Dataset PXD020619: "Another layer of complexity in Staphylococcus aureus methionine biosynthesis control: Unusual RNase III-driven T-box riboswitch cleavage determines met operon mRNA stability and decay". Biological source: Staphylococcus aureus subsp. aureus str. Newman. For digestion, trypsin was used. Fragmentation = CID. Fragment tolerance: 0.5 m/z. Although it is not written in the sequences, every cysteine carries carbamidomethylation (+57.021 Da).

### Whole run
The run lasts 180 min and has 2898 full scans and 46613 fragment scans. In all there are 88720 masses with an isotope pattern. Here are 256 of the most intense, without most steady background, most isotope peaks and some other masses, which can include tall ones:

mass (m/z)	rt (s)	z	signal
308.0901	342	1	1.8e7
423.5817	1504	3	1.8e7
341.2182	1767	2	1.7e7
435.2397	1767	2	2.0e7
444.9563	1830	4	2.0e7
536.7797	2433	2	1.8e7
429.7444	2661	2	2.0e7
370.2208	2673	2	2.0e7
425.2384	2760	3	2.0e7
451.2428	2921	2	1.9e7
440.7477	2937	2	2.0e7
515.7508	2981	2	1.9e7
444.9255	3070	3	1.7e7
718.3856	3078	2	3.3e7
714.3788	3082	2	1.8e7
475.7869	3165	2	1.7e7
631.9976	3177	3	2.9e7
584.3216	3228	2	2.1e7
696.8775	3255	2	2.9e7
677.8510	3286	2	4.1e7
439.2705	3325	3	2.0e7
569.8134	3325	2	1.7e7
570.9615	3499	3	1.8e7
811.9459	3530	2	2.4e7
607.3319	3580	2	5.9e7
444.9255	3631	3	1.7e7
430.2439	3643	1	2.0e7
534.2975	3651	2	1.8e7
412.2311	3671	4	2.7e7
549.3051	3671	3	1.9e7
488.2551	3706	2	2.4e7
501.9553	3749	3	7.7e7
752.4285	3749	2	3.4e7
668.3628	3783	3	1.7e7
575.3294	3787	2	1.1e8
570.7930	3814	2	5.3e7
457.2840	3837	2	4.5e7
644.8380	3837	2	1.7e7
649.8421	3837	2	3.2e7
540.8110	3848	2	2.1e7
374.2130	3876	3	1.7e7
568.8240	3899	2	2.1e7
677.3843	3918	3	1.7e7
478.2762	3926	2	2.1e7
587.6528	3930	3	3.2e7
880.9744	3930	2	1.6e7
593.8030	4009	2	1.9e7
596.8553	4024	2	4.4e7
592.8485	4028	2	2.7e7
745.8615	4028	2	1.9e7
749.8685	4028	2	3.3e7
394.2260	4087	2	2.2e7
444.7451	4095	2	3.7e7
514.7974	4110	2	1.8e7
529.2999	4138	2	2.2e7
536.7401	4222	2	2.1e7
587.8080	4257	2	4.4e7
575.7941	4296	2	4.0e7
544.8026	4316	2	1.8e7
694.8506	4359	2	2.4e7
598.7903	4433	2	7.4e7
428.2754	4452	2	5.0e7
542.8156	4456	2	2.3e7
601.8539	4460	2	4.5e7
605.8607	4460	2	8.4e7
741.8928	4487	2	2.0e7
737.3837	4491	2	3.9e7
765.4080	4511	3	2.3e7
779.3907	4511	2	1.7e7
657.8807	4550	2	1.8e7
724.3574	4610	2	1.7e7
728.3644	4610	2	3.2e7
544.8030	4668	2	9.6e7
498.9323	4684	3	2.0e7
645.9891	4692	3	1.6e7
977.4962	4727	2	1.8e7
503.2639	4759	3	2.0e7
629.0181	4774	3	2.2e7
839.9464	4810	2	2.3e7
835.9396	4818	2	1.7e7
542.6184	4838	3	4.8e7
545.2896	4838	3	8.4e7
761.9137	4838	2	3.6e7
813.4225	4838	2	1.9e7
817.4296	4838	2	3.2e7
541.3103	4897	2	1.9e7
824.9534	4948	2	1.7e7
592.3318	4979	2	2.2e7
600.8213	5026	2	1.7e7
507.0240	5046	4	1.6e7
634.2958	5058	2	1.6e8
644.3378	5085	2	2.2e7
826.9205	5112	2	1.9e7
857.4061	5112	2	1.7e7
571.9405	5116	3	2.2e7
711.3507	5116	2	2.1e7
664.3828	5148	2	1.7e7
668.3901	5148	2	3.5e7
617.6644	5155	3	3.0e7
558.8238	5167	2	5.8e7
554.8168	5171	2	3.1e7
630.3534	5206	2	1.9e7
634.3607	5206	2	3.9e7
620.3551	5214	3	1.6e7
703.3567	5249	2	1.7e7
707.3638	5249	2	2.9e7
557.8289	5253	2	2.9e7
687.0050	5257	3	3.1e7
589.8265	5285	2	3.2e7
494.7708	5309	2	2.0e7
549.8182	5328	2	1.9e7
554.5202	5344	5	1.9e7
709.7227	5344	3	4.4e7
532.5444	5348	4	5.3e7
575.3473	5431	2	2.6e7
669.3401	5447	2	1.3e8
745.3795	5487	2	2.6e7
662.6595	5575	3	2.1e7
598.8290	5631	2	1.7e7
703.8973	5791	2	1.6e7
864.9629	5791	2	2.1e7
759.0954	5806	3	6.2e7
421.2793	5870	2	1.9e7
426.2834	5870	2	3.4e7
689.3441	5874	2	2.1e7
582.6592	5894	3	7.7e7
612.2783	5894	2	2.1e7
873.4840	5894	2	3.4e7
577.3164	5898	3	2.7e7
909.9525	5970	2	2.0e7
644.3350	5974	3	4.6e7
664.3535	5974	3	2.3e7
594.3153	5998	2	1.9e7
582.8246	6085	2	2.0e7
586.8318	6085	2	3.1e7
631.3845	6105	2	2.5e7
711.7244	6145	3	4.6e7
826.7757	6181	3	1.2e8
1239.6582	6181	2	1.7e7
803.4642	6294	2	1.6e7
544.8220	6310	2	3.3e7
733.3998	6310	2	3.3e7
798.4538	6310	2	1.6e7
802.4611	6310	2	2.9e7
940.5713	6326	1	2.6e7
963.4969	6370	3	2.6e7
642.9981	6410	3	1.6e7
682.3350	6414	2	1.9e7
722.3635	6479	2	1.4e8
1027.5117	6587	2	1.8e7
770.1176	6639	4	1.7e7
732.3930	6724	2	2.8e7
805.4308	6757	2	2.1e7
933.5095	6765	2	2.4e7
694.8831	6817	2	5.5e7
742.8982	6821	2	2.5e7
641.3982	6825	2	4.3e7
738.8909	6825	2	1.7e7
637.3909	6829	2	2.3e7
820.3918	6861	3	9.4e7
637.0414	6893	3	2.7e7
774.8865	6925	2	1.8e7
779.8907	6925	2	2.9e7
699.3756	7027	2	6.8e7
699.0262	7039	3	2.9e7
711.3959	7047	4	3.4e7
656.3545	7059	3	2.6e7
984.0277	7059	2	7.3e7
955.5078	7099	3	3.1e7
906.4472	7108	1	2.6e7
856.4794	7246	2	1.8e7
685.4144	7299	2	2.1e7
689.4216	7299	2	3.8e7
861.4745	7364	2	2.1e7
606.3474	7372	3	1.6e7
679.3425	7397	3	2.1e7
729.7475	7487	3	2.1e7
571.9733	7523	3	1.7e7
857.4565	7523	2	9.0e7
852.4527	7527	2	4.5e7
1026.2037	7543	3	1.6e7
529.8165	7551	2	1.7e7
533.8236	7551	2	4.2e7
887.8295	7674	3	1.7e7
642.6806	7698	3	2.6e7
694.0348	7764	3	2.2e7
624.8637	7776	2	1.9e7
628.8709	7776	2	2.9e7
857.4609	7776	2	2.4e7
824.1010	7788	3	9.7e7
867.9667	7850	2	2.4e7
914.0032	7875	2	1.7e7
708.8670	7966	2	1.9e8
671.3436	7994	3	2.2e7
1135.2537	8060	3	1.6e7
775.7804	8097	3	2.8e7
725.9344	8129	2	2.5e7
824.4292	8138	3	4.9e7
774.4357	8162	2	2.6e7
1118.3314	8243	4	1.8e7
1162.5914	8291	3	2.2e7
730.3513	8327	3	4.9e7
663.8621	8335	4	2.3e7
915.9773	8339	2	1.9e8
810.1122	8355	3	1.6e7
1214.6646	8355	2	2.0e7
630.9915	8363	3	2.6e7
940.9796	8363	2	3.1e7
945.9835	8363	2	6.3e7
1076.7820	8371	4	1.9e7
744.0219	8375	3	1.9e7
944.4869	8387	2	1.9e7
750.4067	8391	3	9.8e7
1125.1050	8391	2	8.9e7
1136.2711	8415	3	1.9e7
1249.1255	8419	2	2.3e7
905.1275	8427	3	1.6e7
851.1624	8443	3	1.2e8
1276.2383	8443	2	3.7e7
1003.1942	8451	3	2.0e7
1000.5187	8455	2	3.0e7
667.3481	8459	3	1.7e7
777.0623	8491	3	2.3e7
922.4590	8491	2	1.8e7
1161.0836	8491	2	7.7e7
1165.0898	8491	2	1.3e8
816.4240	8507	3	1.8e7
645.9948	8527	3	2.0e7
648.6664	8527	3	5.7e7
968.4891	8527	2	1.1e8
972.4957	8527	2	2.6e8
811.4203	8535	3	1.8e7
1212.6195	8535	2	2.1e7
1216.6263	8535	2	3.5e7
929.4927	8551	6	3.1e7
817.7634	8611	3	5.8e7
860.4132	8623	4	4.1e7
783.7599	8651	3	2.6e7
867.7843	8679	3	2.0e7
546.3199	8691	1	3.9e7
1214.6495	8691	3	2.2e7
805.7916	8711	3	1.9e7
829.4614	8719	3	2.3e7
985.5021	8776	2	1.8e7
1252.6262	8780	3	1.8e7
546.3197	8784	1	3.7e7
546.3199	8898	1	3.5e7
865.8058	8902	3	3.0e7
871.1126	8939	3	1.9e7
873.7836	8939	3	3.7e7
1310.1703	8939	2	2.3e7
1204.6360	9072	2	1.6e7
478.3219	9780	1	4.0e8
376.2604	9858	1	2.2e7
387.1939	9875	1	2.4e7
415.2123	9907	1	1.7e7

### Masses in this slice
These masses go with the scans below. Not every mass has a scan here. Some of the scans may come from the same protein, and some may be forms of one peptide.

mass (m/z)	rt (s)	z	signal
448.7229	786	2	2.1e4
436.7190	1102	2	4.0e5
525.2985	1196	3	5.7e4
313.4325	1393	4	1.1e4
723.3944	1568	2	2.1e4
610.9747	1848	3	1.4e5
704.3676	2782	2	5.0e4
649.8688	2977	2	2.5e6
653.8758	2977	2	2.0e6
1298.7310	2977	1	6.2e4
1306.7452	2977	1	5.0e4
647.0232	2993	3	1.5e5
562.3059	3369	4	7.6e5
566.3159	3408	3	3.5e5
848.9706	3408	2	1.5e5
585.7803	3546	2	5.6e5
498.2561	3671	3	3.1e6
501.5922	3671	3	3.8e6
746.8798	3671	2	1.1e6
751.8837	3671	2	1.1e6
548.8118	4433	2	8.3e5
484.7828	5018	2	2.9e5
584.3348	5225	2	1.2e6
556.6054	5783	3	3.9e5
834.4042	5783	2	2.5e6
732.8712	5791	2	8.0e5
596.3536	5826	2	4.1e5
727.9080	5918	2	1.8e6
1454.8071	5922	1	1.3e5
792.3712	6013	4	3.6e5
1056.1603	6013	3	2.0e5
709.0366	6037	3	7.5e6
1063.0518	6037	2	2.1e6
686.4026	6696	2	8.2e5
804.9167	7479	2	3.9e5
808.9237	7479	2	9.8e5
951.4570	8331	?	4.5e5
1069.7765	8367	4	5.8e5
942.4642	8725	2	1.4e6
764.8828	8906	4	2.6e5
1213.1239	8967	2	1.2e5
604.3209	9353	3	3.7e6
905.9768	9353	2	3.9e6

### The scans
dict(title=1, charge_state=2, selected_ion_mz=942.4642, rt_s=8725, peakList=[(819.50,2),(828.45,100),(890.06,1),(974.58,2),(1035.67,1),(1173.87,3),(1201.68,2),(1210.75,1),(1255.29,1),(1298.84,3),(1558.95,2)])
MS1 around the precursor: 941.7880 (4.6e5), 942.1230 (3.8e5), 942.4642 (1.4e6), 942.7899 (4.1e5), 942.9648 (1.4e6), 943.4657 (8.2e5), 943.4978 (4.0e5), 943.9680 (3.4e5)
Peak identities: y14++ at 828.45; y14-H2O++ at 819.50
Proposed peptide: DLPPMEQVFDTLDLDK(+8.01), probability 0.85; none of these, probability 0.15
From: NERD domain-containing protein (NWMN_1679, A0A0H3K8W5)

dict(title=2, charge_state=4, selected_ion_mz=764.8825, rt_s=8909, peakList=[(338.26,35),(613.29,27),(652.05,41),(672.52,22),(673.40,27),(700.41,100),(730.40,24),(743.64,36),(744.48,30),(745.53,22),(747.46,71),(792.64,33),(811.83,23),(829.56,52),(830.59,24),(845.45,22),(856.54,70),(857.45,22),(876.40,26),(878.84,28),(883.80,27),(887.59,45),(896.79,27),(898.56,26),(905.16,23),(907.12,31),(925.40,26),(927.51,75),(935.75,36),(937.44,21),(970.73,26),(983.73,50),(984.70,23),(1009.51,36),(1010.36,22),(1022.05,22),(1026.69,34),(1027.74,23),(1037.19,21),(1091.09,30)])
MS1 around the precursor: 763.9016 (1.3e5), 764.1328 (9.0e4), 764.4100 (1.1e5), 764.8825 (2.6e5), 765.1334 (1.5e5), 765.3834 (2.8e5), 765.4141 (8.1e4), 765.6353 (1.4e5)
Peak identities: none
Proposed peptide: unknown

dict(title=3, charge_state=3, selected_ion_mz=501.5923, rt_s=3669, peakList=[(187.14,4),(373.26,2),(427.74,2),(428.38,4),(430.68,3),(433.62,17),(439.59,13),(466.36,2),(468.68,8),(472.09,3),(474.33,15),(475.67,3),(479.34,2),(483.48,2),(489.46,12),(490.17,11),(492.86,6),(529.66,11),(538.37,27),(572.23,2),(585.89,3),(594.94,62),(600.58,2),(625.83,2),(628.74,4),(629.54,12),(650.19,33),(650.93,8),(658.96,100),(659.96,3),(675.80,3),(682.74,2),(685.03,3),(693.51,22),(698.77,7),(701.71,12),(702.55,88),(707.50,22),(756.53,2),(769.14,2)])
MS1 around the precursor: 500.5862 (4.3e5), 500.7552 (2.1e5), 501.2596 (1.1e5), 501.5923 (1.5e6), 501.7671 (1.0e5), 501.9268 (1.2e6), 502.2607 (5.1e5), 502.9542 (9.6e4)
Peak identities: y5++ at 373.26; y6++ at 430.68; y7++ at 474.33; y9++ at 594.94; y10++ at 658.96; y11++ at 702.55; b2 at 187.14; b4 at 428.38; y11-H2O++ at 693.51; y8-H2O++ or y8-NH3++ at 529.66; y8++ or b5-H2O at 538.37
Proposed peptide: VSQIQSDHLFYR(+10.01), probability 0.99
From: Phosphoribosylamine--glycine ligase (purD, P65895)

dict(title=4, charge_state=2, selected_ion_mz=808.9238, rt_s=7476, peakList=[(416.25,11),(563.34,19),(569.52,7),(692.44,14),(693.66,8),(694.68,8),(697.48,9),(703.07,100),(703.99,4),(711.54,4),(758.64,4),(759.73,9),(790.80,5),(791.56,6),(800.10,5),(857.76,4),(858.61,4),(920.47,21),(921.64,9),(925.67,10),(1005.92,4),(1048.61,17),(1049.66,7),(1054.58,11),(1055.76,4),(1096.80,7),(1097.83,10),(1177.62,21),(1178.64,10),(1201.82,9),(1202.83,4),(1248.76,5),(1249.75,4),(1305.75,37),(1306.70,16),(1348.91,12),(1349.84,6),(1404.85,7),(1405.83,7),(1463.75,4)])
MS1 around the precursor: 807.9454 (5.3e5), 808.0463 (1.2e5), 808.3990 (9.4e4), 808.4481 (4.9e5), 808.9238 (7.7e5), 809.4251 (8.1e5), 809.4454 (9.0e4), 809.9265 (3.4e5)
Peak identities: y3 at 416.25; y4 at 563.34; y5 at 692.44; y7 at 920.47; y8 at 1048.61; y9 at 1177.62; y10 at 1248.76; y11 at 1305.75; y12 at 1404.85; y12++ at 703.07; y13++ at 759.73; b6 at 569.52; b7 at 697.48; b9 at 925.67; b10 at 1054.58; b11 at 1201.82; b12 at 1348.91; parent-H2O++ at 800.10; y7 M+1 at 921.64; y8 M+1 at 1049.66; b10 M+1 at 1055.76; y9 M+1 at 1178.64; b11 M+1 at 1202.83; y10 M+1 at 1249.75; y11 M+1 at 1306.70; b12 M+1 at 1349.84; y12 M+1 at 1405.83
Proposed peptide: VLVGAEQLDEFFNK(+8.01), probability 0.99
From: NERD domain-containing protein (NWMN_1679, A0A0H3K8W5)

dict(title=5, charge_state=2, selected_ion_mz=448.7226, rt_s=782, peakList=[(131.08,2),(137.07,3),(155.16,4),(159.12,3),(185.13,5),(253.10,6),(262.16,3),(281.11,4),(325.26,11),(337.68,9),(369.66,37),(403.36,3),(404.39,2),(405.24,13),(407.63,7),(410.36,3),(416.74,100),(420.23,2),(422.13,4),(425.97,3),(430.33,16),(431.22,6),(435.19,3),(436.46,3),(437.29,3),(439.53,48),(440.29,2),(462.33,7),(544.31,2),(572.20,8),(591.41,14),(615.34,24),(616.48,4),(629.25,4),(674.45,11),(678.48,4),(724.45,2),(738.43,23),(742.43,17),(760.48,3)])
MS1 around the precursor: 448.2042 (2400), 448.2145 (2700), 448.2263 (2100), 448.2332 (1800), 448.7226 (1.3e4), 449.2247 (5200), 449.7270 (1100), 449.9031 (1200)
Peak identities: y1 at 155.16; y3 at 325.26; y4 at 462.33; y5 at 591.41; y6 at 738.43; y6++ at 369.66; y7++ at 405.24; b2 at 159.12; b4 at 435.19; b5 at 572.20; b6 at 629.25; b7 at 742.43; y1-H2O at 137.07; b7-H2O at 724.45; a2 at 131.08; parent-H2O++ at 439.53
Proposed peptide: SAM(+15.99)EHGLK(+8.01), probability 0.99
From: Small ribosomal subunit protein uS11 (rpsK, A6QJ67)

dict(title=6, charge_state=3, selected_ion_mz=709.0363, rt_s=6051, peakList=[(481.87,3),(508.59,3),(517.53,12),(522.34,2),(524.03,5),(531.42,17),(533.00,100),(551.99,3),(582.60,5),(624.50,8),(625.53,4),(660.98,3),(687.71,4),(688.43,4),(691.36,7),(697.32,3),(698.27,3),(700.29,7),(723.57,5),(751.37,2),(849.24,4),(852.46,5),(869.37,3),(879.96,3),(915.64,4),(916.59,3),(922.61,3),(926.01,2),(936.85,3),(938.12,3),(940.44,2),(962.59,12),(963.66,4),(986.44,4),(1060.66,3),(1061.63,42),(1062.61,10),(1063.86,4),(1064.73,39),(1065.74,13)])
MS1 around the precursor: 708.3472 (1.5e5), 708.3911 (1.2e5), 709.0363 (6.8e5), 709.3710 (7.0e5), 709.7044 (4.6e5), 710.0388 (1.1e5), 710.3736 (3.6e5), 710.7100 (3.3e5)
Peak identities: y6 at 624.50; y7 at 723.57; y8 at 852.46; y10 at 1064.73; y10++ at 533.00; y11++ at 582.60; y17++ at 938.12; b8 at 962.59; b9 at 1061.63; b9++ at 531.42; b13++ at 751.37; b16++ at 879.96; y6 M+1 at 625.53; b8 M+1 at 963.66; b9 M+1 at 1062.61; y10 M+1 at 1065.74
Proposed peptide: SYMDR(+10.01)GELVPDEVTVGIVK(+8.01), probability 0.99
From: Adenylate kinase (adk, P65201)

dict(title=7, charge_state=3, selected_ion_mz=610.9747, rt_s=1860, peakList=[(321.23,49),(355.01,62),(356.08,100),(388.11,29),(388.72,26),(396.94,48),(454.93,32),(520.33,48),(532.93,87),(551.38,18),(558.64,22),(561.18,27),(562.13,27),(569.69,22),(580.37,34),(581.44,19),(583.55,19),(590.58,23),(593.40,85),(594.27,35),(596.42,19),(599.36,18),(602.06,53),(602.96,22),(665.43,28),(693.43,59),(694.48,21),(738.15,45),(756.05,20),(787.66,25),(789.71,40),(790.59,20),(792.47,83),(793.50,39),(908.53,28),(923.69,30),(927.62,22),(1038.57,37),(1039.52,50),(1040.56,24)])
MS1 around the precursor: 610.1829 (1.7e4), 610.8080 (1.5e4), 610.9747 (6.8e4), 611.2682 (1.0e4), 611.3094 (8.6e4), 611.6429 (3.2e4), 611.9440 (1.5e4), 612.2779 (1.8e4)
Peak identities: y2 at 321.23; y4 at 551.38; y5 at 665.43; y7 at 908.53; y7++ at 454.93; y8 at 1039.52; y9++ at 569.69; y13++ at 789.71; b5 at 580.37; b6 at 693.43; b7 at 792.47; b7++ at 396.94; b8 at 923.69; b9 at 1038.57; b13++ at 756.05; b6 M+1 at 694.48; y8 M+1 at 1040.56
Proposed peptide: SR(+10.01)PQTIVMDQNDDK(+8.01)R(+10.01), probability 0.99
From: NERD domain-containing protein (NWMN_1679, A0A0H3K8W5)

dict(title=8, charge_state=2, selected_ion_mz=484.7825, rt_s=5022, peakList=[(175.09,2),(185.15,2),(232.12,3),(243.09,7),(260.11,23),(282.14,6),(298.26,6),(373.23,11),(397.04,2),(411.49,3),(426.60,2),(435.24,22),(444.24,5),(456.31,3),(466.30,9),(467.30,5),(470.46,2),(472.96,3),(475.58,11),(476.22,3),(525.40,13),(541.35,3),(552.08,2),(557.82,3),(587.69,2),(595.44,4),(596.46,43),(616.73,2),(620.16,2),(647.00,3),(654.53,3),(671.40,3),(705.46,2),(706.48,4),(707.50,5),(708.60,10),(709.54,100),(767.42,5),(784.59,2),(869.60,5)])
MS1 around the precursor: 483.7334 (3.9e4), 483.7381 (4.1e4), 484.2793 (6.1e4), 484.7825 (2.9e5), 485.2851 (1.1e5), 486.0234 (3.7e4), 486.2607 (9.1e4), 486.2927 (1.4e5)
Peak identities: y1 at 185.15; y2 at 298.26; y3 at 411.49; y4 at 525.40; y5 at 596.46; y6 at 709.54; y7 at 869.60; y7++ at 435.24; b2 at 260.11; b3 at 373.23; b4 at 444.24; b6 at 671.40; b7 at 784.59; b5-NH3 at 541.35; b7-NH3 at 767.42; a2 at 232.12; parent-H2O++ at 475.58
Proposed peptide: VCLANLLR(+10.01), probability 0.99
From: Fructose-1,6-bisphosphatase class 3 (fbp, A6QK04)

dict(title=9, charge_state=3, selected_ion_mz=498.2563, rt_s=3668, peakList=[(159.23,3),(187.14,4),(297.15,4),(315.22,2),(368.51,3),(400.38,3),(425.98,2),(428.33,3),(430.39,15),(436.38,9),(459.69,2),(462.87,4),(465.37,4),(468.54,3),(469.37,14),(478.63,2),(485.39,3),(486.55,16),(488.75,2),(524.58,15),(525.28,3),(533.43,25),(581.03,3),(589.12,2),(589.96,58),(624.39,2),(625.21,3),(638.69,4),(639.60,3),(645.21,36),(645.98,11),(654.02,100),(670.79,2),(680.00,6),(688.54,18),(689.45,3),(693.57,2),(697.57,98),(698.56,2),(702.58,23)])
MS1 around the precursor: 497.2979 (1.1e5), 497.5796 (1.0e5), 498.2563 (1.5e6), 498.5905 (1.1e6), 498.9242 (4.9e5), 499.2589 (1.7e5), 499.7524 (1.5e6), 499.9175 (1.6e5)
Compared with scan 3, the neutral mass is about 10.01 Da lighter. Recurring here: that scan's b2 and b4. Moved by the same mass, divided by the ion's charge: that scan's y7++ to 469.37, y9++ to 589.96, y10++ to 654.02, y11++ to 697.57.
Peak identities: y3 at 485.39; y7++ at 469.37; y8++ at 533.43; y9++ at 589.96; y10++ at 654.02; y10+++ at 436.38; y11++ at 697.57; b2 at 187.14; b3 at 315.22; b4 at 428.33; y8-H2O++ at 524.58; y10-H2O+++ at 430.39; y11-H2O++ at 688.54; b3-H2O at 297.15; a2 at 159.23
Proposed peptide: VSQIQSDHLFYR, probability 0.99
From: Phosphoribosylamine--glycine ligase (purD, P65895)

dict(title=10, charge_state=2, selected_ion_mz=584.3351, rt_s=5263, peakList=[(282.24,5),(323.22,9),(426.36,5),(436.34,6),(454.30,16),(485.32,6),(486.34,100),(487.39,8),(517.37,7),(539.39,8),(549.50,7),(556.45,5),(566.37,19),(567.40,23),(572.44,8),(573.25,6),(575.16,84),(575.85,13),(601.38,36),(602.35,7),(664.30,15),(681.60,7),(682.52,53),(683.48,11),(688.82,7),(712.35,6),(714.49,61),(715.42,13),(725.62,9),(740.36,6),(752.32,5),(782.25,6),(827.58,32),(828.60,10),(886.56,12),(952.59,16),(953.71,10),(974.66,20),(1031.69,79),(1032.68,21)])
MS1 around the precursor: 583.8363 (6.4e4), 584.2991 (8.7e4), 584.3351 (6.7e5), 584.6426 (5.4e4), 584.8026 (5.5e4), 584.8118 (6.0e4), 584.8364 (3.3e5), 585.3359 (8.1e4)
Peak identities: y2 at 282.24; y4 at 486.34; y5 at 601.38; y6 at 714.49; y7 at 827.58; y8 at 974.66; y9 at 1031.69; b4 at 454.30; b5 at 567.40; b6 at 682.52; b8 at 886.56; b3-H2O at 323.22; b4-H2O at 436.34; b5-H2O at 549.50; a4 at 426.36; parent-H2O++ at 575.16; y4 M+1 at 487.39; y5 M+1 at 602.35; b6 M+1 at 683.48; y6 M+1 at 715.42; y7 M+1 at 828.60; y9 M+1 at 1032.68
Proposed peptide: K(+8.01)GFLLDGFPR(+10.01), probability 0.99
From: Adenylate kinase (adk, P65201)

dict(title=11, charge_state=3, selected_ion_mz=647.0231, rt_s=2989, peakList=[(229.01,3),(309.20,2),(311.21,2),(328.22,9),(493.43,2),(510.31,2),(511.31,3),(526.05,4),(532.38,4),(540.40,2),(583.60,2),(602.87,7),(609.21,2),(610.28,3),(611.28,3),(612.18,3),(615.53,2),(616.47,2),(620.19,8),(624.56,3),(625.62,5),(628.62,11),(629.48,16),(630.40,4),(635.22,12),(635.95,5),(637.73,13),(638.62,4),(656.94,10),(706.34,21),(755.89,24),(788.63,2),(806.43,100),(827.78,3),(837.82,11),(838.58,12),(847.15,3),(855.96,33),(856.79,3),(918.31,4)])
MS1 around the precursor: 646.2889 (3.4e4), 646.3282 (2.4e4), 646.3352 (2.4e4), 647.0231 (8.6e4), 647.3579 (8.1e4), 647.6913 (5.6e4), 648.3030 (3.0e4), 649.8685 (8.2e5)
Peak identities: y3 at 309.20; y12++ at 656.94; y14++ at 755.89; y15++ at 806.43; y16++ at 855.96; b2 at 229.01; b3 at 328.22; b8 at 838.58; b3-NH3 at 311.21; b5-H2O at 510.31; b6-NH3 at 610.28; b7-H2O or y13++ at 706.34
Proposed peptide: NNVTVVPNSNINK(+8.01)VEPGK(+8.01), probability 0.90
From: Type II NADH:quinone oxidoreductase (NWMN_0809, A0A0H3K7R5)

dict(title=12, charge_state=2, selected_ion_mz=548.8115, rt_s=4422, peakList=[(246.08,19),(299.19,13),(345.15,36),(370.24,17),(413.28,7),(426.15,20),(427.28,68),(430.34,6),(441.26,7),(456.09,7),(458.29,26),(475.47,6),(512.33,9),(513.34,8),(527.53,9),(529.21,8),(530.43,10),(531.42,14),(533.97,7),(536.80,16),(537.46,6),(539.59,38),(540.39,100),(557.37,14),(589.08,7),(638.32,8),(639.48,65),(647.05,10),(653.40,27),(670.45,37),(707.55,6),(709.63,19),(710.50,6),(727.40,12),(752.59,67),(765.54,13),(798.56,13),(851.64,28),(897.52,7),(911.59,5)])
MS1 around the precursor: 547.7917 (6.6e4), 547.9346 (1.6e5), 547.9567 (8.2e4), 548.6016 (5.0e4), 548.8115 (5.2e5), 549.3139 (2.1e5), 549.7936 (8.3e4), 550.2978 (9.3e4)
Peak identities: y3 at 299.19; y4 at 370.24; y5 at 427.28; y6 at 540.39; y7 at 639.48; y8 at 752.59; y9 at 851.64; b2 at 246.08; b3 at 345.15; b4 at 458.29; b5 at 557.37; b6 at 670.45; b7 at 727.40; b8 at 798.56; b4-NH3 at 441.26; b6-NH3 at 653.40; a4 at 430.34; parent-H2O++ at 539.59
Proposed peptide: MNVLVIGAGGR(+10.01), probability 0.99
From: Phosphoribosylamine--glycine ligase (purD, P65895)

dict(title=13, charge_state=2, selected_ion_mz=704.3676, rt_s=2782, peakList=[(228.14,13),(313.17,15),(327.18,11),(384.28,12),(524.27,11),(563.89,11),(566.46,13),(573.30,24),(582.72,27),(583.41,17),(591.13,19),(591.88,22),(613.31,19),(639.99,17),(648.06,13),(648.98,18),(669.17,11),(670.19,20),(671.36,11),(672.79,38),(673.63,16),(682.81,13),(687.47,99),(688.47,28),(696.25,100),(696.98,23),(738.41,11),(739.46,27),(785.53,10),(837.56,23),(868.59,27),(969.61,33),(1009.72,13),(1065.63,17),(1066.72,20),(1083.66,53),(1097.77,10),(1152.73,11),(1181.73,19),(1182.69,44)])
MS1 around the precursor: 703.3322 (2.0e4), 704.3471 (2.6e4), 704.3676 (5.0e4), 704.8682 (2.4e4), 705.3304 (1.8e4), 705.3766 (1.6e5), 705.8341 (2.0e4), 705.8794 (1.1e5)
Peak identities: y6 at 670.19; y7 at 785.53; y10 at 1065.63; y11++ at 591.13; b2 at 228.14; b7 at 738.41; b11 at 1152.73; parent-NH3++ at 696.25; y6 M+1 at 671.36
Proposed peptide: NIDGSK(+8.01)DISDVTK(+8.01), probability 0.55; none of these, probability 0.45
From: Adenylate kinase (adk, P65201), if the peptide is right

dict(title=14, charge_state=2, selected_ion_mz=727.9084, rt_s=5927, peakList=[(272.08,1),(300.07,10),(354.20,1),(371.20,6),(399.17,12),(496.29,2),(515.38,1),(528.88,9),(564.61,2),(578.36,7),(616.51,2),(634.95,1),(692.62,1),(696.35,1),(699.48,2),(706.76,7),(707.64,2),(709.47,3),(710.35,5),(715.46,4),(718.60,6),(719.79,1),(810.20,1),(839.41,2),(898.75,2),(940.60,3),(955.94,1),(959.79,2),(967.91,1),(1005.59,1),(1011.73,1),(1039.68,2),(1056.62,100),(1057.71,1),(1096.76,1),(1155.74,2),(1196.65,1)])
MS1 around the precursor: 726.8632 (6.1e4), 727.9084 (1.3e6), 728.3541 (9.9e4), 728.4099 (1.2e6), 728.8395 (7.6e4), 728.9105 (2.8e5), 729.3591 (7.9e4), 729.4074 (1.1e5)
Peak identities: y7 at 715.46; y10 at 1056.62; y10++ at 528.88; y11++ at 578.36; b3 at 300.07; b4 at 399.17; b9 at 940.60; a4 at 371.20; y10 M+1 at 1057.71
Proposed peptide: GELVPDEVTVGIVK, probability 0.99
From: Adenylate kinase (adk, P65201)

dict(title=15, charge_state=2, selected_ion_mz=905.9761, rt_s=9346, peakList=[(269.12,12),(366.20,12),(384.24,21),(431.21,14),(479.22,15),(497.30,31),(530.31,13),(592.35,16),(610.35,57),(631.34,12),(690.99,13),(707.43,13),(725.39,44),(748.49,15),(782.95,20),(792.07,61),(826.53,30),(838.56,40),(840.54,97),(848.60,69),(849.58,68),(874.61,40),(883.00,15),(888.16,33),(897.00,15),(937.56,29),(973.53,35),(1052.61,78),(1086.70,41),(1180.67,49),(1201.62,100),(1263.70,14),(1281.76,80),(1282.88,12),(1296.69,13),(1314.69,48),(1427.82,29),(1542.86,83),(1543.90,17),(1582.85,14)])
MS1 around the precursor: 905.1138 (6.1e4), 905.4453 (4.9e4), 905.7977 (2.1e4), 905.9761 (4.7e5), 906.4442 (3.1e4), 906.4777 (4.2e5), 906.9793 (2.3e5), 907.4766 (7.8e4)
Peak identities: y2 at 269.12; y3 at 384.24; y4 at 497.30; y5 at 610.35; y6 at 725.39; y7 at 838.56; y8 at 937.56; y9 at 1052.61; y10 at 1180.67; y11 at 1281.76; y12++ at 690.99; y13++ at 748.49; y14 at 1582.85; y14++ at 792.07; y15++ at 848.60; b4 at 431.21; b5 at 530.31; b6 at 631.34; b8 at 874.61; b9 at 973.53; b10 at 1086.70; b11 at 1201.62; b12 at 1314.69; b13 at 1427.82; b14 at 1542.86; b15++ at 840.54; y3-H2O at 366.20; y4-H2O at 479.22; y5-H2O at 592.35; y6-H2O at 707.43; y11-H2O at 1263.70; y14-H2O++ at 782.95; b12-H2O at 1296.69; parent-H2O++ at 897.00; y11 M+1 at 1282.88; b14 M+1 at 1543.90
Proposed peptide: DISDVTKDVIDILDHL, probability 0.99
From: Adenylate kinase (adk, P65201)

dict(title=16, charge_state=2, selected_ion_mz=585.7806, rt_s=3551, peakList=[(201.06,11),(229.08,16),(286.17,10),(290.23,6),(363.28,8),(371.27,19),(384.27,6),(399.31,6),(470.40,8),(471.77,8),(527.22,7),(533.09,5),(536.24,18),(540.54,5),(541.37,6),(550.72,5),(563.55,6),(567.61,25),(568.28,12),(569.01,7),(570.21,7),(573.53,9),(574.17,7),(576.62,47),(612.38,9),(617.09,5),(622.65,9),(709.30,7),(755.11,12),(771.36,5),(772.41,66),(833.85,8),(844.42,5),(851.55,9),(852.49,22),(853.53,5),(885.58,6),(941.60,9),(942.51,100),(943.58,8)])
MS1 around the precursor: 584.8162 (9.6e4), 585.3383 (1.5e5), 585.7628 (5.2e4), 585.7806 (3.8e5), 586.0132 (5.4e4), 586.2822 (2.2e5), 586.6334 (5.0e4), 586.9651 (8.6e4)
Peak identities: y4 at 384.27; y6 at 612.38; y7 at 772.41; y8 at 885.58; y9 at 942.51; y9++ at 471.77; y10++ at 536.24; b2 at 229.08; b3 at 286.17; b4 at 399.31; b5-H2O at 541.37; b9-H2O at 941.60; a2 at 201.06; a4 at 371.27; parent-H2O++ at 576.62; y9 M+1 at 943.58
Proposed peptide: VEGICDIDGGK(+8.01), probability 0.99
From: Adenylate kinase (adk, P65201)

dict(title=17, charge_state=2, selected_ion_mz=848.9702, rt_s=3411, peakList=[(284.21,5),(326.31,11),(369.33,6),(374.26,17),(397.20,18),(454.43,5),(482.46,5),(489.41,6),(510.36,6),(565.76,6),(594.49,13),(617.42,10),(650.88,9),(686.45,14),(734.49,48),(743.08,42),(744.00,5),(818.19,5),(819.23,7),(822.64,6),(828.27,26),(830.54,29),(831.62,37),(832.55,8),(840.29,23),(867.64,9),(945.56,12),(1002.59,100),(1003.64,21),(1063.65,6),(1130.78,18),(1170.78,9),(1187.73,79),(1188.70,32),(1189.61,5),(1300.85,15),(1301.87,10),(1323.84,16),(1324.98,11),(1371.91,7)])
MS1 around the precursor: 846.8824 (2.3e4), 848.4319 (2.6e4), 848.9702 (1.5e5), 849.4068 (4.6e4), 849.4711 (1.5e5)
Peak identities: y3 at 374.26; y4 at 489.41; y5 at 617.42; y7 at 830.54; y8 at 945.56; y9 at 1002.59; y10 at 1130.78; y10++ at 565.76; y11 at 1187.73; y11++ at 594.49; y12 at 1300.85; y12++ at 650.88; y13 at 1371.91; y13++ at 686.45; y14++ at 743.08; b3 at 326.31; b4 at 397.20; b5 at 510.36; b9 at 867.64; b13 at 1323.84; b11-NH3 at 1063.65; a4 at 369.33; a5 at 482.46; parent-H2O++ at 840.29; y9 M+1 at 1003.64; y11 M+1 at 1188.70; y12 M+1 at 1301.87; b13 M+1 at 1324.98
Proposed peptide: VILAIGKGDNVQDAQR, probability 0.99
From: Phosphoribosylamine--glycine ligase (purD, P65895)

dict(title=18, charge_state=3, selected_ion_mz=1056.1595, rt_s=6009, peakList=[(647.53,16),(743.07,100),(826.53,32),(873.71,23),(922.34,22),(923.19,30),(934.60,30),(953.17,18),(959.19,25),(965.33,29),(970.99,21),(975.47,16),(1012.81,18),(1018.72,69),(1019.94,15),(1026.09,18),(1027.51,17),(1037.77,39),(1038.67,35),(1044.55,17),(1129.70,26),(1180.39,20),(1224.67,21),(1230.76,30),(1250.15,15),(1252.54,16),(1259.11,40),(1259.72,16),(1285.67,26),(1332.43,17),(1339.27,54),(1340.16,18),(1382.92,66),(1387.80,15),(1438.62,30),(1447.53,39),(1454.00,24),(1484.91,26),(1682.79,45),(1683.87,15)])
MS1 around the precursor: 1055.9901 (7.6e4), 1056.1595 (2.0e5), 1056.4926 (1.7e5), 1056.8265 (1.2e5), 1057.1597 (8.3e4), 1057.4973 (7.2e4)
Peak identities: y9 at 934.60; y13 at 1387.80; y14 at 1484.91; y14++ at 743.07; y16++ at 873.71; y17++ at 923.19; y20++ at 1129.70; y21++ at 1180.39; y22++ at 1230.76; y23++ at 1259.11; y24++ at 1339.27; y25++ at 1382.92; y25+++ at 922.34; y26++ at 1447.53; y26+++ at 965.33; y27+++ at 1018.72; b14 at 1682.79; b25++ at 1454.00; b14 M+1 at 1683.87
Proposed peptide: ICESCGTTYHLVFNPPKVEGICDIDGGK, probability 0.90
From: Adenylate kinase (adk, P65201)

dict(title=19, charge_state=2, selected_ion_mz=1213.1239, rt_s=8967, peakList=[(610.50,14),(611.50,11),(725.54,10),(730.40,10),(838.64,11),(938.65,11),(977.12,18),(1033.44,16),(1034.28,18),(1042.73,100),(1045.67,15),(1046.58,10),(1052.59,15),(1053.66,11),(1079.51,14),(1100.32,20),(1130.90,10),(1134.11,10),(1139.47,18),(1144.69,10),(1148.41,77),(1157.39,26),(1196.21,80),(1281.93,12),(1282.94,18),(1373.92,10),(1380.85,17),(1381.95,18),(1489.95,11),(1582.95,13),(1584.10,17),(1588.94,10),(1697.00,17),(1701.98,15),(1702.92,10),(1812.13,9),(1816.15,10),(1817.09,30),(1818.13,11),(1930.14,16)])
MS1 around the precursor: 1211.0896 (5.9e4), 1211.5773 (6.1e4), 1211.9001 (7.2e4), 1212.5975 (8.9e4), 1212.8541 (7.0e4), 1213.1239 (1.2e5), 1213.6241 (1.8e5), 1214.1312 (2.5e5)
Relative to scan 15, this peptide measures about 614.30 Da heavier. Recurring here: scan 15's y5, y6, y7, y9, y11 and y14. Shifted by that mass: that scan's b4 to 1045.67 (b10 here), b5 to 1144.69 (b11 here), b11 to 1816.15 (b17 here).
Peak identities: y5 at 610.50; y6 at 725.54; y7 at 838.64; y9 at 1052.59; y11 at 1281.93; y12 at 1380.85; y14 at 1582.95; b7 at 730.40; b10 at 1045.67; b11 at 1144.69; b13 at 1373.92; b17 at 1816.15; b10 M+1 at 1046.58; y9 M+1 at 1053.66; y12 M+1 at 1381.95
Proposed peptide: NIDGSKDISDVTKDVIDILDHL, probability 0.90
From: Adenylate kinase (adk, P65201)

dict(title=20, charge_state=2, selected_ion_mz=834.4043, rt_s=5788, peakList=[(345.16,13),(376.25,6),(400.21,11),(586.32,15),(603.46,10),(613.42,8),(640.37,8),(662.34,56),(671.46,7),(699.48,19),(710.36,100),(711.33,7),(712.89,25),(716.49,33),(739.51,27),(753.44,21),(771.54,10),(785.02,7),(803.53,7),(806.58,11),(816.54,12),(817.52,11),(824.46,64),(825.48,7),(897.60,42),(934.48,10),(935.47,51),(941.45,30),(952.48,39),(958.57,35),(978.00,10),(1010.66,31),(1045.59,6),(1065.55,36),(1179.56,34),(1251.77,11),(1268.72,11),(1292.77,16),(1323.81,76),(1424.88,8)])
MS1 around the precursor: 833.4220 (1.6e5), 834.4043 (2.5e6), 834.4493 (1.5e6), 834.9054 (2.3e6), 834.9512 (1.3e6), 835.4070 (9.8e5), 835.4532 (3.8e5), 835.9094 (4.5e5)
Peak identities: y3 at 400.21; y5 at 613.42; y6 at 710.36; y7 at 824.46; y8 at 952.48; y9 at 1065.55; y10 at 1179.56; y11 at 1292.77; y13++ at 785.02; b3 at 376.25; b5 at 603.46; b6 at 716.49; b8 at 958.57; b11 at 1268.72; y8-H2O at 934.48; y8-NH3 at 935.47; b5-NH3 at 586.32; b6-NH3 at 699.48; b8-NH3 at 941.45; b11-NH3 at 1251.77; a7 at 816.54
Proposed peptide: VFELNIQNPNVDEH, probability 0.99
From: Uncharacterized protein (NWMN_1072, A0A0H3K890)

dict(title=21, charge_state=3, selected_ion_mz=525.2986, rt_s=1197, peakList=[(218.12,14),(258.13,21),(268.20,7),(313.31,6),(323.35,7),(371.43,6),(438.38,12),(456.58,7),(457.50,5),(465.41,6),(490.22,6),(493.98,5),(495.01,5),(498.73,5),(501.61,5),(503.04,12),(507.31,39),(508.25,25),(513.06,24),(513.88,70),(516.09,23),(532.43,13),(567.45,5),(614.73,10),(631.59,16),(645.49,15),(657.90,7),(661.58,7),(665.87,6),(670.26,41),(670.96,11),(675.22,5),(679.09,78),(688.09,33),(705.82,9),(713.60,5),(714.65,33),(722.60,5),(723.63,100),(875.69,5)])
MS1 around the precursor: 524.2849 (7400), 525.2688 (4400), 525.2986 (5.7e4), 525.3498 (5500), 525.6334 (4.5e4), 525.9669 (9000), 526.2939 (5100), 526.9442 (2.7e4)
Peak identities: y2 at 218.12; y5 at 532.43; y6 at 645.49; y6++ at 323.35; y8 at 875.69; y8++ at 438.38; y9++ at 503.04; y10++ at 567.45; y11++ at 631.59; y12++ at 688.09; y13++ at 723.63; b3 at 313.31; b8++ at 465.41; b11++ at 614.73; b12++ at 679.09; b13++ at 714.65; y9-H2O++ at 493.98; b9-H2O++ at 513.06; b13-H2O++ or b13-NH3++ at 705.82
Proposed peptide: KAIKEETELGKEAK, probability 0.99
From: Adenylate kinase (adk, P65201)

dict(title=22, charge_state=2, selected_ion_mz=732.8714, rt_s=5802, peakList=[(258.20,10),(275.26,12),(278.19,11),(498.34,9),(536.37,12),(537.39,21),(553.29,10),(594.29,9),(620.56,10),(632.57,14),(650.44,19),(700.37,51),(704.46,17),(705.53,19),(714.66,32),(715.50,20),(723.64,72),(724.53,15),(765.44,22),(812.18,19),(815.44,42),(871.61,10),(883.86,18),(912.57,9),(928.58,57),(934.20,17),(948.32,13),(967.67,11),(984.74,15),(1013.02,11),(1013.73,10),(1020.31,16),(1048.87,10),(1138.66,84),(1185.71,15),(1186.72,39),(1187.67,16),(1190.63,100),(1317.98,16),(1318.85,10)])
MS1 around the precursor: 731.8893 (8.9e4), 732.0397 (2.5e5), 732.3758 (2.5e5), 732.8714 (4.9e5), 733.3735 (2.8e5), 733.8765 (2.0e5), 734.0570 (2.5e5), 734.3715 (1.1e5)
Peak identities: y2 at 275.26; y4 at 553.29; y5 at 700.37; y6 at 815.44; y7 at 928.58; y9 at 1138.66; b5 at 537.39; b6 at 650.44; b7 at 765.44; b8 at 912.57; b10 at 1190.63; y2-NH3 at 258.20; y4-NH3 at 536.37; parent-H2O++ at 723.64
Proposed peptide: (-17.03)-QSKPILDFYDQK, probability 0.99
From: Adenylate kinase (adk, P65201)

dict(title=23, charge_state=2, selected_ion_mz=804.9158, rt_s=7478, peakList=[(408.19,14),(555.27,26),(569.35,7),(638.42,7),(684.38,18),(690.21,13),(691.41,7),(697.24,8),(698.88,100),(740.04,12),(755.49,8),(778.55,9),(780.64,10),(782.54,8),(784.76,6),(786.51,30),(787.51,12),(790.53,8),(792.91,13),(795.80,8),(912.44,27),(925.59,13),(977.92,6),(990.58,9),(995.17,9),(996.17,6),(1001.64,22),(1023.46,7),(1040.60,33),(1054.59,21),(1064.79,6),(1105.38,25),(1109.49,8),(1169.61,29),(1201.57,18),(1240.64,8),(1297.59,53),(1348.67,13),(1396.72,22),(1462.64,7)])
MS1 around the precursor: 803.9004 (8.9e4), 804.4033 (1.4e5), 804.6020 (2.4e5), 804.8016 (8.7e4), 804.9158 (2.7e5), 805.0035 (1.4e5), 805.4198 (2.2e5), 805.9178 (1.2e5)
Relative to scan 4, this peptide measures about 8.02 Da lighter. The peaks in common include that scan's b6, b9, b10, b11 and b12. Shifted by that mass: scan 4's y3 to 408.19, y4 to 555.27, y5 to 684.38, y7 to 912.44, y8 to 1040.60.
Peak identities: y3 at 408.19; y4 at 555.27; y5 at 684.38; y7 at 912.44; y8 at 1040.60; y9 at 1169.61; y10 at 1240.64; y11 at 1297.59; y12 at 1396.72; y12++ at 698.88; y13++ at 755.49; b6 at 569.35; b9 at 925.59; b10 at 1054.59; b11 at 1201.57; b12 at 1348.67; b13 at 1462.64; y8-NH3 at 1023.46; a8 at 782.54; parent-H2O++ at 795.80
Proposed peptide: VLVGAEQLDEFFNK, probability 0.99
From: NERD domain-containing protein (NWMN_1679, A0A0H3K8W5)

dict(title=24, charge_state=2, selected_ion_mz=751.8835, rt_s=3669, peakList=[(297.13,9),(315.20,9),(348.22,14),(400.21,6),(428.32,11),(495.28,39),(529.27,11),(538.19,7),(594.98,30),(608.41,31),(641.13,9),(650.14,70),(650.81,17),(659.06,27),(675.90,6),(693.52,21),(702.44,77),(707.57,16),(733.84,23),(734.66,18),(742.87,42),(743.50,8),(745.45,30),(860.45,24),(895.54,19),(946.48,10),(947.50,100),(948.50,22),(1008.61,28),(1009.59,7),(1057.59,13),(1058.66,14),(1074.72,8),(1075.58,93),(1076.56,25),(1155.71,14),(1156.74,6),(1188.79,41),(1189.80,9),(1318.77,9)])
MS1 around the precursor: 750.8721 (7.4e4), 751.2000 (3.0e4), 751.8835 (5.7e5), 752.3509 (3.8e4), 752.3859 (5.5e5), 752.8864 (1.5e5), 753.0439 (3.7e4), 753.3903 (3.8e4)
The same neutral mass as scan 3, in a different charge state and at about the same time. Recurring here: scan 3's b4, y9++, y10++ and y11++.
Peak identities: y2 at 348.22; y3 at 495.28; y4 at 608.41; y5 at 745.45; y6 at 860.45; y7 at 947.50; y8 at 1075.58; y9 at 1188.79; y9++ at 594.98; y10++ at 659.06; y11++ at 702.44; b3 at 315.20; b4 at 428.32; b8 at 895.54; b9 at 1008.61; b10 at 1155.71; b11 at 1318.77; y8-H2O at 1057.59; y8-H2O++ at 529.27; y11-H2O++ at 693.52; b3-H2O at 297.13; a4 at 400.21; parent-H2O++ at 742.87; y7 M+1 at 948.50; b9 M+1 at 1009.59; y8 M+1 at 1076.56; b10 M+1 at 1156.74; y9 M+1 at 1189.80
Proposed peptide: VSQIQSDHLFYR(+10.01), probability 0.99
From: Phosphoribosylamine--glycine ligase (purD, P65895)

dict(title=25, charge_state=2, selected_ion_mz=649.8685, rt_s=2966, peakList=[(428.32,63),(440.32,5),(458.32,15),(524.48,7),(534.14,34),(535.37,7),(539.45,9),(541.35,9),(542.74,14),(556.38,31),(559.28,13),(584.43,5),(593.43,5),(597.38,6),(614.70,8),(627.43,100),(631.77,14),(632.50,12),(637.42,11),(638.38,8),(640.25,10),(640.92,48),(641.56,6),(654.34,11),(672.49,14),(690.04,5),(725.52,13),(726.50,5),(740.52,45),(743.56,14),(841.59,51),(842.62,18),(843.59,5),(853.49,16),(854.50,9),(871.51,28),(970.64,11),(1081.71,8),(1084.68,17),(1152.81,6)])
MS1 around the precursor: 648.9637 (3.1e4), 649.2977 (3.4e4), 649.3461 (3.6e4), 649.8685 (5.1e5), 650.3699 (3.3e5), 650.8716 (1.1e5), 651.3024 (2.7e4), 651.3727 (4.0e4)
Peak identities: y4 at 428.32; y5 at 556.38; y6 at 627.43; y7 at 740.52; y8 at 841.59; y9 at 970.64; y10 at 1084.68; y11++ at 593.43; b4 at 458.32; b5 at 559.28; b6 at 672.49; b7 at 743.56; b8 at 871.51; b10 at 1081.71; b11 at 1152.81; y5-NH3 at 539.45; y11-H2O++ at 584.43; b4-H2O at 440.32; b5-H2O at 541.35; b6-H2O at 654.34; b7-H2O at 725.52; b8-H2O at 853.49; parent-H2O++ at 640.92; y8 M+1 at 842.62
Proposed peptide: LTNETIAQPIAK, probability 0.99
From: Phosphoribosylamine--glycine ligase (purD, P65895)

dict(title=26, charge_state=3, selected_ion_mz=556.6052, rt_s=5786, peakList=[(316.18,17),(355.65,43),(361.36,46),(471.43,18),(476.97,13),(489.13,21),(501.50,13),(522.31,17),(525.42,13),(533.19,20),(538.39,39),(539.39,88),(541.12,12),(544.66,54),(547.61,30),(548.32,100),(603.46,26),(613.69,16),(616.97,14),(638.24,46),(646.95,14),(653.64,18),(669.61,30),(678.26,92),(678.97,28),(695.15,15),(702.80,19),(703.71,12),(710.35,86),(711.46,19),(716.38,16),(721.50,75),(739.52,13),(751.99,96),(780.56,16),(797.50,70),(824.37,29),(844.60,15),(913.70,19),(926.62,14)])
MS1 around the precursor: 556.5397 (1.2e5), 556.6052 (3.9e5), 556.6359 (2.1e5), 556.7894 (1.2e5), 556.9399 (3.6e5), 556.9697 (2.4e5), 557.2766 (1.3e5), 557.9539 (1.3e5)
The same neutral mass as scan 20, in a different charge state and at about the same time. Recurring here: that scan's b5, b6, y6 and y7.
Peak identities: y6 at 710.35; y6++ at 355.65; y7 at 824.37; y8++ at 476.97; y9++ at 533.19; y11++ at 646.95; b4 at 489.13; b5 at 603.46; b6 at 716.38; b7 at 844.60
Proposed peptide: VFELNIQNPNVDEH, probability 0.99
From: Uncharacterized protein (NWMN_1072, A0A0H3K890)

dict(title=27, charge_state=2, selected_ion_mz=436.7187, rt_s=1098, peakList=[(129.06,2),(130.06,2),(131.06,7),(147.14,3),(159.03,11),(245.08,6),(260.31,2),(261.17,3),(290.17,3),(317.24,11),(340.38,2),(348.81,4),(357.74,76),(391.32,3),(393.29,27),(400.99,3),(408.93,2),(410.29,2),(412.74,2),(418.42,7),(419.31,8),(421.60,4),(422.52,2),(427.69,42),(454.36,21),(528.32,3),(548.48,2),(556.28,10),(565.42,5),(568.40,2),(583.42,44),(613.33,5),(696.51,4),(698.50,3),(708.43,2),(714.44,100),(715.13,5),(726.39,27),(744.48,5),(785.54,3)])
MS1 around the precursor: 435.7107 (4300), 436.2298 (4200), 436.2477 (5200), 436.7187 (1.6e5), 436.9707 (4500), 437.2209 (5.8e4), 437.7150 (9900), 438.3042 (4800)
Compared with scan 5, the neutral mass is about 24.01 Da lighter. Shared peaks include that scan's b2. Moved by the same mass, divided by the ion's charge: scan 5's y6 to 714.44, y6++ to 357.74, y7++ to 393.29.
Peak identities: y1 at 147.14; y2 at 260.31; y3 at 317.24; y4 at 454.36; y5 at 583.42; y6 at 714.44; y6++ at 357.74; y7 at 785.54; y7++ at 393.29; b2 at 159.03; b3 at 290.17; b4 at 419.31; b5 at 556.28; b6 at 613.33; b7 at 726.39; y5-H2O at 565.42; y6-H2O at 696.51; b7-H2O at 708.43; a2 at 131.06; a4 at 391.32; a5 at 528.32; a7 at 698.50; parent-H2O++ at 427.69
Proposed peptide: SAMEHGLK, probability 0.99
From: Small ribosomal subunit protein uS11 (rpsK, A6QJ67)

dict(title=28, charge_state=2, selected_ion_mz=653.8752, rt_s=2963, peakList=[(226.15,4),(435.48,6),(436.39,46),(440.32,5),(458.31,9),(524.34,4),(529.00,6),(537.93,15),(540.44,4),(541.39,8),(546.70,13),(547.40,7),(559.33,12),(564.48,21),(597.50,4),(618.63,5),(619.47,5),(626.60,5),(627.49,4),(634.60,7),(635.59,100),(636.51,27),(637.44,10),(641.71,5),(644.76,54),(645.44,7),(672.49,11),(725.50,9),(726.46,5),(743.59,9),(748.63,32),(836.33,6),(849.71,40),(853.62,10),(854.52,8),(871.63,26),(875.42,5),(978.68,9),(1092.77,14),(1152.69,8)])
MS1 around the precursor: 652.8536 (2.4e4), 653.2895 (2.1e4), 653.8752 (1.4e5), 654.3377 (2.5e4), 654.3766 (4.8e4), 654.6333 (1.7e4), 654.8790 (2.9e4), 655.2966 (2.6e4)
Compared with scan 25, this peptide measures about 8.01 Da heavier. Shared peaks include scan 25's b4, b5, b6, b7, b8 and b11. Shifted by that mass: scan 25's y4 to 436.39, y5 to 564.48, y6 to 635.59, y7 to 748.63, y8 to 849.71.
Peak identities: y2 at 226.15; y4 at 436.39; y5 at 564.48; y6 at 635.59; y7 at 748.63; y8 at 849.71; y9 at 978.68; y10 at 1092.77; y11++ at 597.50; b4 at 458.31; b5 at 559.33; b6 at 672.49; b7 at 743.59; b8 at 871.63; b11 at 1152.69; y6-NH3 at 618.63; y10-H2O++ at 537.93; b4-H2O at 440.32; b5-H2O at 541.39; b7-H2O at 725.50; b8-H2O at 853.62; parent-H2O++ at 644.76; y6 M+1 at 636.51
Proposed peptide: LTNETIAQPIAK(+8.01), probability 0.99
From: Phosphoribosylamine--glycine ligase (purD, P65895)

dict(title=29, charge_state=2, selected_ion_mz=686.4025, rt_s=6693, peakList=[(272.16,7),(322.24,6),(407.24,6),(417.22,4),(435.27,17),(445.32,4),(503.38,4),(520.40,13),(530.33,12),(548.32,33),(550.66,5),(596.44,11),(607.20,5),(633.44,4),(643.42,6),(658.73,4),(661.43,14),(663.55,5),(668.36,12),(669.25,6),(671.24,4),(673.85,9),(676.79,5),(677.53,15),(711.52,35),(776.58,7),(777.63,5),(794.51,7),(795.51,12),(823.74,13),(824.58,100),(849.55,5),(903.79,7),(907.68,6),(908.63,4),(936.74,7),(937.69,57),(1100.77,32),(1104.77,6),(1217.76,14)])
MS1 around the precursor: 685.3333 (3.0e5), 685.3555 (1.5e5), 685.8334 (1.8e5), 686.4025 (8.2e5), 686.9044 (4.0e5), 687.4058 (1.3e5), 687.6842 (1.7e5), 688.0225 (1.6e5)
Peak identities: y5 at 596.44; y6 at 711.52; y7 at 824.58; y8 at 937.69; y9 at 1100.77; b3 at 272.16; b4 at 435.27; b5 at 548.32; b6 at 661.43; b7 at 776.58; b10 at 1104.77; b11 at 1217.76; b4-H2O at 417.22; b5-H2O at 530.33; b6-H2O at 643.42; a4 at 407.24; a5 at 520.40; a6 at 633.44; parent-H2O++ at 677.53; b7 M+1 at 777.63
Proposed peptide: TGLYIIDSQLLK(+8.01), probability 0.99
From: NERD domain-containing protein (NWMN_1679, A0A0H3K8W5)

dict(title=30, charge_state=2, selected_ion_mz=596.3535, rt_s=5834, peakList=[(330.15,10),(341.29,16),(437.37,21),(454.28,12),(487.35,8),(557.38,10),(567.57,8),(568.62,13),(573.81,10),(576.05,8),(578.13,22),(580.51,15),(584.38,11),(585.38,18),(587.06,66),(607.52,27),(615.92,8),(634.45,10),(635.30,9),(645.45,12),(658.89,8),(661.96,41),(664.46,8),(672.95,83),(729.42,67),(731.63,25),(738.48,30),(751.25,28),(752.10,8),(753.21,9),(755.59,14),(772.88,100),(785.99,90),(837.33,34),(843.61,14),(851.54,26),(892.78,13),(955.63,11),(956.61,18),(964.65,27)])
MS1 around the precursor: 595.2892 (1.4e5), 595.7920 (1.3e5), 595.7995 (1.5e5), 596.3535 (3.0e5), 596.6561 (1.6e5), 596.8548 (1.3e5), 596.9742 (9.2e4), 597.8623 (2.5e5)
Peak identities: y7 at 607.52; y8 at 738.48; y9 at 851.54; y10 at 964.65; b3 at 341.29; b4 at 454.28; b5 at 585.38; b7 at 755.59; a5 at 557.38; y5 or b4-NH3 at 437.37; parent-H2O++ at 587.06
Proposed peptide: NIILMGLPGAGK(+8.01), probability 0.85; none of these, probability 0.15
From: Adenylate kinase (adk, P65201)

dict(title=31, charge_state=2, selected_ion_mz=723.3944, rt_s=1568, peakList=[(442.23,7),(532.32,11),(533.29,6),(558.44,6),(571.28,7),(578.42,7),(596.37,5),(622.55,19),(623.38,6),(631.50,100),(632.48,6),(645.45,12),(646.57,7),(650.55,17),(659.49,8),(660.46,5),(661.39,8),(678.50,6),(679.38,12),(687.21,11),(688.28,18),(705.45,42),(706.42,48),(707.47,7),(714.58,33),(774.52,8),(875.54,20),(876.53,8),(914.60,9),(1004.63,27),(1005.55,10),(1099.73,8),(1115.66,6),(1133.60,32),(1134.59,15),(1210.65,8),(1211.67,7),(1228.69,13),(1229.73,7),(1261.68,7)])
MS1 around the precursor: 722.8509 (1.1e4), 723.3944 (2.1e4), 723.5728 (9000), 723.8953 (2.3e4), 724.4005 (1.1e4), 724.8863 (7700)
Compared with scan 21, the neutral mass is about 128.10 Da lighter. Shared peaks include that scan's y5, y6, y8, y11++ and y12++. Moved by the same mass, divided by the ion's charge: scan 21's b13++ to 650.55 (b12++ here).
Peak identities: y5 at 532.32; y6 at 645.45; y7 at 774.52; y8 at 875.54; y9 at 1004.63; y10 at 1133.60; y11 at 1261.68; y11++ at 631.50; y12++ at 688.28; b4 at 442.23; b5 at 571.28; b8 at 914.60; b10 at 1099.73; b11 at 1228.69; b12++ at 650.55; y10-H2O at 1115.66; y10-H2O++ at 558.44; y11-H2O++ at 622.55; b11-H2O at 1210.65; parent-H2O++ at 714.58; y8 M+1 at 876.53; y9 M+1 at 1005.55; y10 M+1 at 1134.59; b11 M+1 at 1229.73
Proposed peptide: AIKEETELGKEAK, probability 0.99
From: Adenylate kinase (adk, P65201)

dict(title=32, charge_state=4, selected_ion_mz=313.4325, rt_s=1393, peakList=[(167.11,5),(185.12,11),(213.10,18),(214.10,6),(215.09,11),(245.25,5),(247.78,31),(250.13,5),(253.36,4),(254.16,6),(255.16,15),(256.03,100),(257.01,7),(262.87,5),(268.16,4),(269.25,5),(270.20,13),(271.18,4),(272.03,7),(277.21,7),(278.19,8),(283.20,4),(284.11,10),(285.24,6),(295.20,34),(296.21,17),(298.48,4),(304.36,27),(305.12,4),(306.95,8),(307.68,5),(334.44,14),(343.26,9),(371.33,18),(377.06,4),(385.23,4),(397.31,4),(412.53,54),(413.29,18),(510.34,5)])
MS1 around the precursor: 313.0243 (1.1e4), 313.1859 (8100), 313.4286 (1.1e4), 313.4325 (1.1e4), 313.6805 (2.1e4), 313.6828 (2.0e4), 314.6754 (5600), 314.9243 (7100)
Peak identities: y1 at 185.12; b3 at 256.03; b10++ at 412.53
Proposed peptide: VGVIGVGGIAQDR(+10.01), probability 0.95
From: Oxidoreductase, NAD-binding Rossmann fold family protein (BN1321_60025, A0A0U1MWA7)

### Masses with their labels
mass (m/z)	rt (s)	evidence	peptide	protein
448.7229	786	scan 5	SAM(+15.99)EHGLK(+8.01)	rpsK
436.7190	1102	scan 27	SAMEHGLK	rpsK
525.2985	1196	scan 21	KAIKEETELGKEAK	adk
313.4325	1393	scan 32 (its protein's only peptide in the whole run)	VGVIGVGGIAQDR(+10.01)	Oxidoreductase, NAD-binding Rossmann fold family protein (A0A0U1MWA7) (rests on one peptide)
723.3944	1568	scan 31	AIKEETELGKEAK	adk
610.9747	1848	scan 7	SR(+10.01)PQTIVMDQNDDK(+8.01)R(+10.01)	NERD domain-containing protein (A0A0H3K8W5)
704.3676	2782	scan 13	NIDGSK(+8.01)DISDVTK(+8.01) (uncertain)	adk, if the peptide is right
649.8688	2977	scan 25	LTNETIAQPIAK	purD
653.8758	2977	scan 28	LTNETIAQPIAK(+8.01)	purD
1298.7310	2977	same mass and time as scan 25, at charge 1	LTNETIAQPIAK	purD
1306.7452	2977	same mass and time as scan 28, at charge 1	LTNETIAQPIAK(+8.01)	purD
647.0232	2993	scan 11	NNVTVVPNSNINK(+8.01)VEPGK(+8.01)	Type II NADH:quinone oxidoreductase (A0A0H3K7R5)
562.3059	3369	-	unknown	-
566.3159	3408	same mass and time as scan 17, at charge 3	VILAIGKGDNVQDAQR	purD
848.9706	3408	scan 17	VILAIGKGDNVQDAQR	purD
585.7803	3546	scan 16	VEGICDIDGGK(+8.01)	adk
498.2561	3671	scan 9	VSQIQSDHLFYR	purD
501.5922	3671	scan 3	VSQIQSDHLFYR(+10.01)	purD
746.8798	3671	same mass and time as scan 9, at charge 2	VSQIQSDHLFYR	purD
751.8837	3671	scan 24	VSQIQSDHLFYR(+10.01)	purD
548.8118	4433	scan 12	MNVLVIGAGGR(+10.01)	purD
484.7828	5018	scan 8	VCLANLLR(+10.01)	fbp
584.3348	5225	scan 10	K(+8.01)GFLLDGFPR(+10.01)	adk
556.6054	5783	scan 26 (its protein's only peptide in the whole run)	VFELNIQNPNVDEH	Uncharacterized protein (A0A0H3K890) (rests on one peptide)
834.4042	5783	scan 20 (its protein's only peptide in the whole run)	VFELNIQNPNVDEH	Uncharacterized protein (A0A0H3K890) (rests on one peptide)
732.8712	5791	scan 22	(-17.03)-QSKPILDFYDQK	adk
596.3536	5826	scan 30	NIILMGLPGAGK(+8.01)	adk
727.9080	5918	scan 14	GELVPDEVTVGIVK	adk
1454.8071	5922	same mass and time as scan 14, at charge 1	GELVPDEVTVGIVK	adk
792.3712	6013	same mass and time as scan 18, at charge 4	ICESCGTTYHLVFNPPKVEGICDIDGGK	adk
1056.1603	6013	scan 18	ICESCGTTYHLVFNPPKVEGICDIDGGK	adk
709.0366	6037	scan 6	SYMDR(+10.01)GELVPDEVTVGIVK(+8.01)	adk
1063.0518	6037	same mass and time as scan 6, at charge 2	SYMDR(+10.01)GELVPDEVTVGIVK(+8.01)	adk
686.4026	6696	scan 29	TGLYIIDSQLLK(+8.01)	NERD domain-containing protein (A0A0H3K8W5)
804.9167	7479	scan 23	VLVGAEQLDEFFNK	NERD domain-containing protein (A0A0H3K8W5)
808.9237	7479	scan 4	VLVGAEQLDEFFNK(+8.01)	NERD domain-containing protein (A0A0H3K8W5)
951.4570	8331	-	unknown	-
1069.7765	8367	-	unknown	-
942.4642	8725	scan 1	DLPPMEQVFDTLDLDK(+8.01)	NERD domain-containing protein (A0A0H3K8W5)
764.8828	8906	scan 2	unknown	-
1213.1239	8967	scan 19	NIDGSKDISDVTKDVIDILDHL	adk
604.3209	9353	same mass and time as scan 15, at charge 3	DISDVTKDVIDILDHL	adk
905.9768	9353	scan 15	DISDVTKDVIDILDHL	adk

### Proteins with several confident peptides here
- Scans 1, 4, 7, 23 and 29: 4 peptides of NERD domain-containing protein (NWMN_1679, A0A0H3K8W5). These scans cover residues 151-162, 176-206 and 264-277 of its 302 residues.
- Scans 3, 9, 12, 17, 24, 25 and 28: 4 peptides of Phosphoribosylamine--glycine ligase (purD, P65895). These scans cover residues 1-11, 242-253, 372-387 and 393-404 of its 415 residues.
- Scans 6, 10, 14, 15, 16, 18, 19, 21, 22, 30 and 31: 11 peptides of Adenylate kinase (adk, P65201). These scans cover residues 2-13, 37-69, 79-88, 129-156, 178-189 and 194-215 of its 215 residues. Scan 13 may belong here too.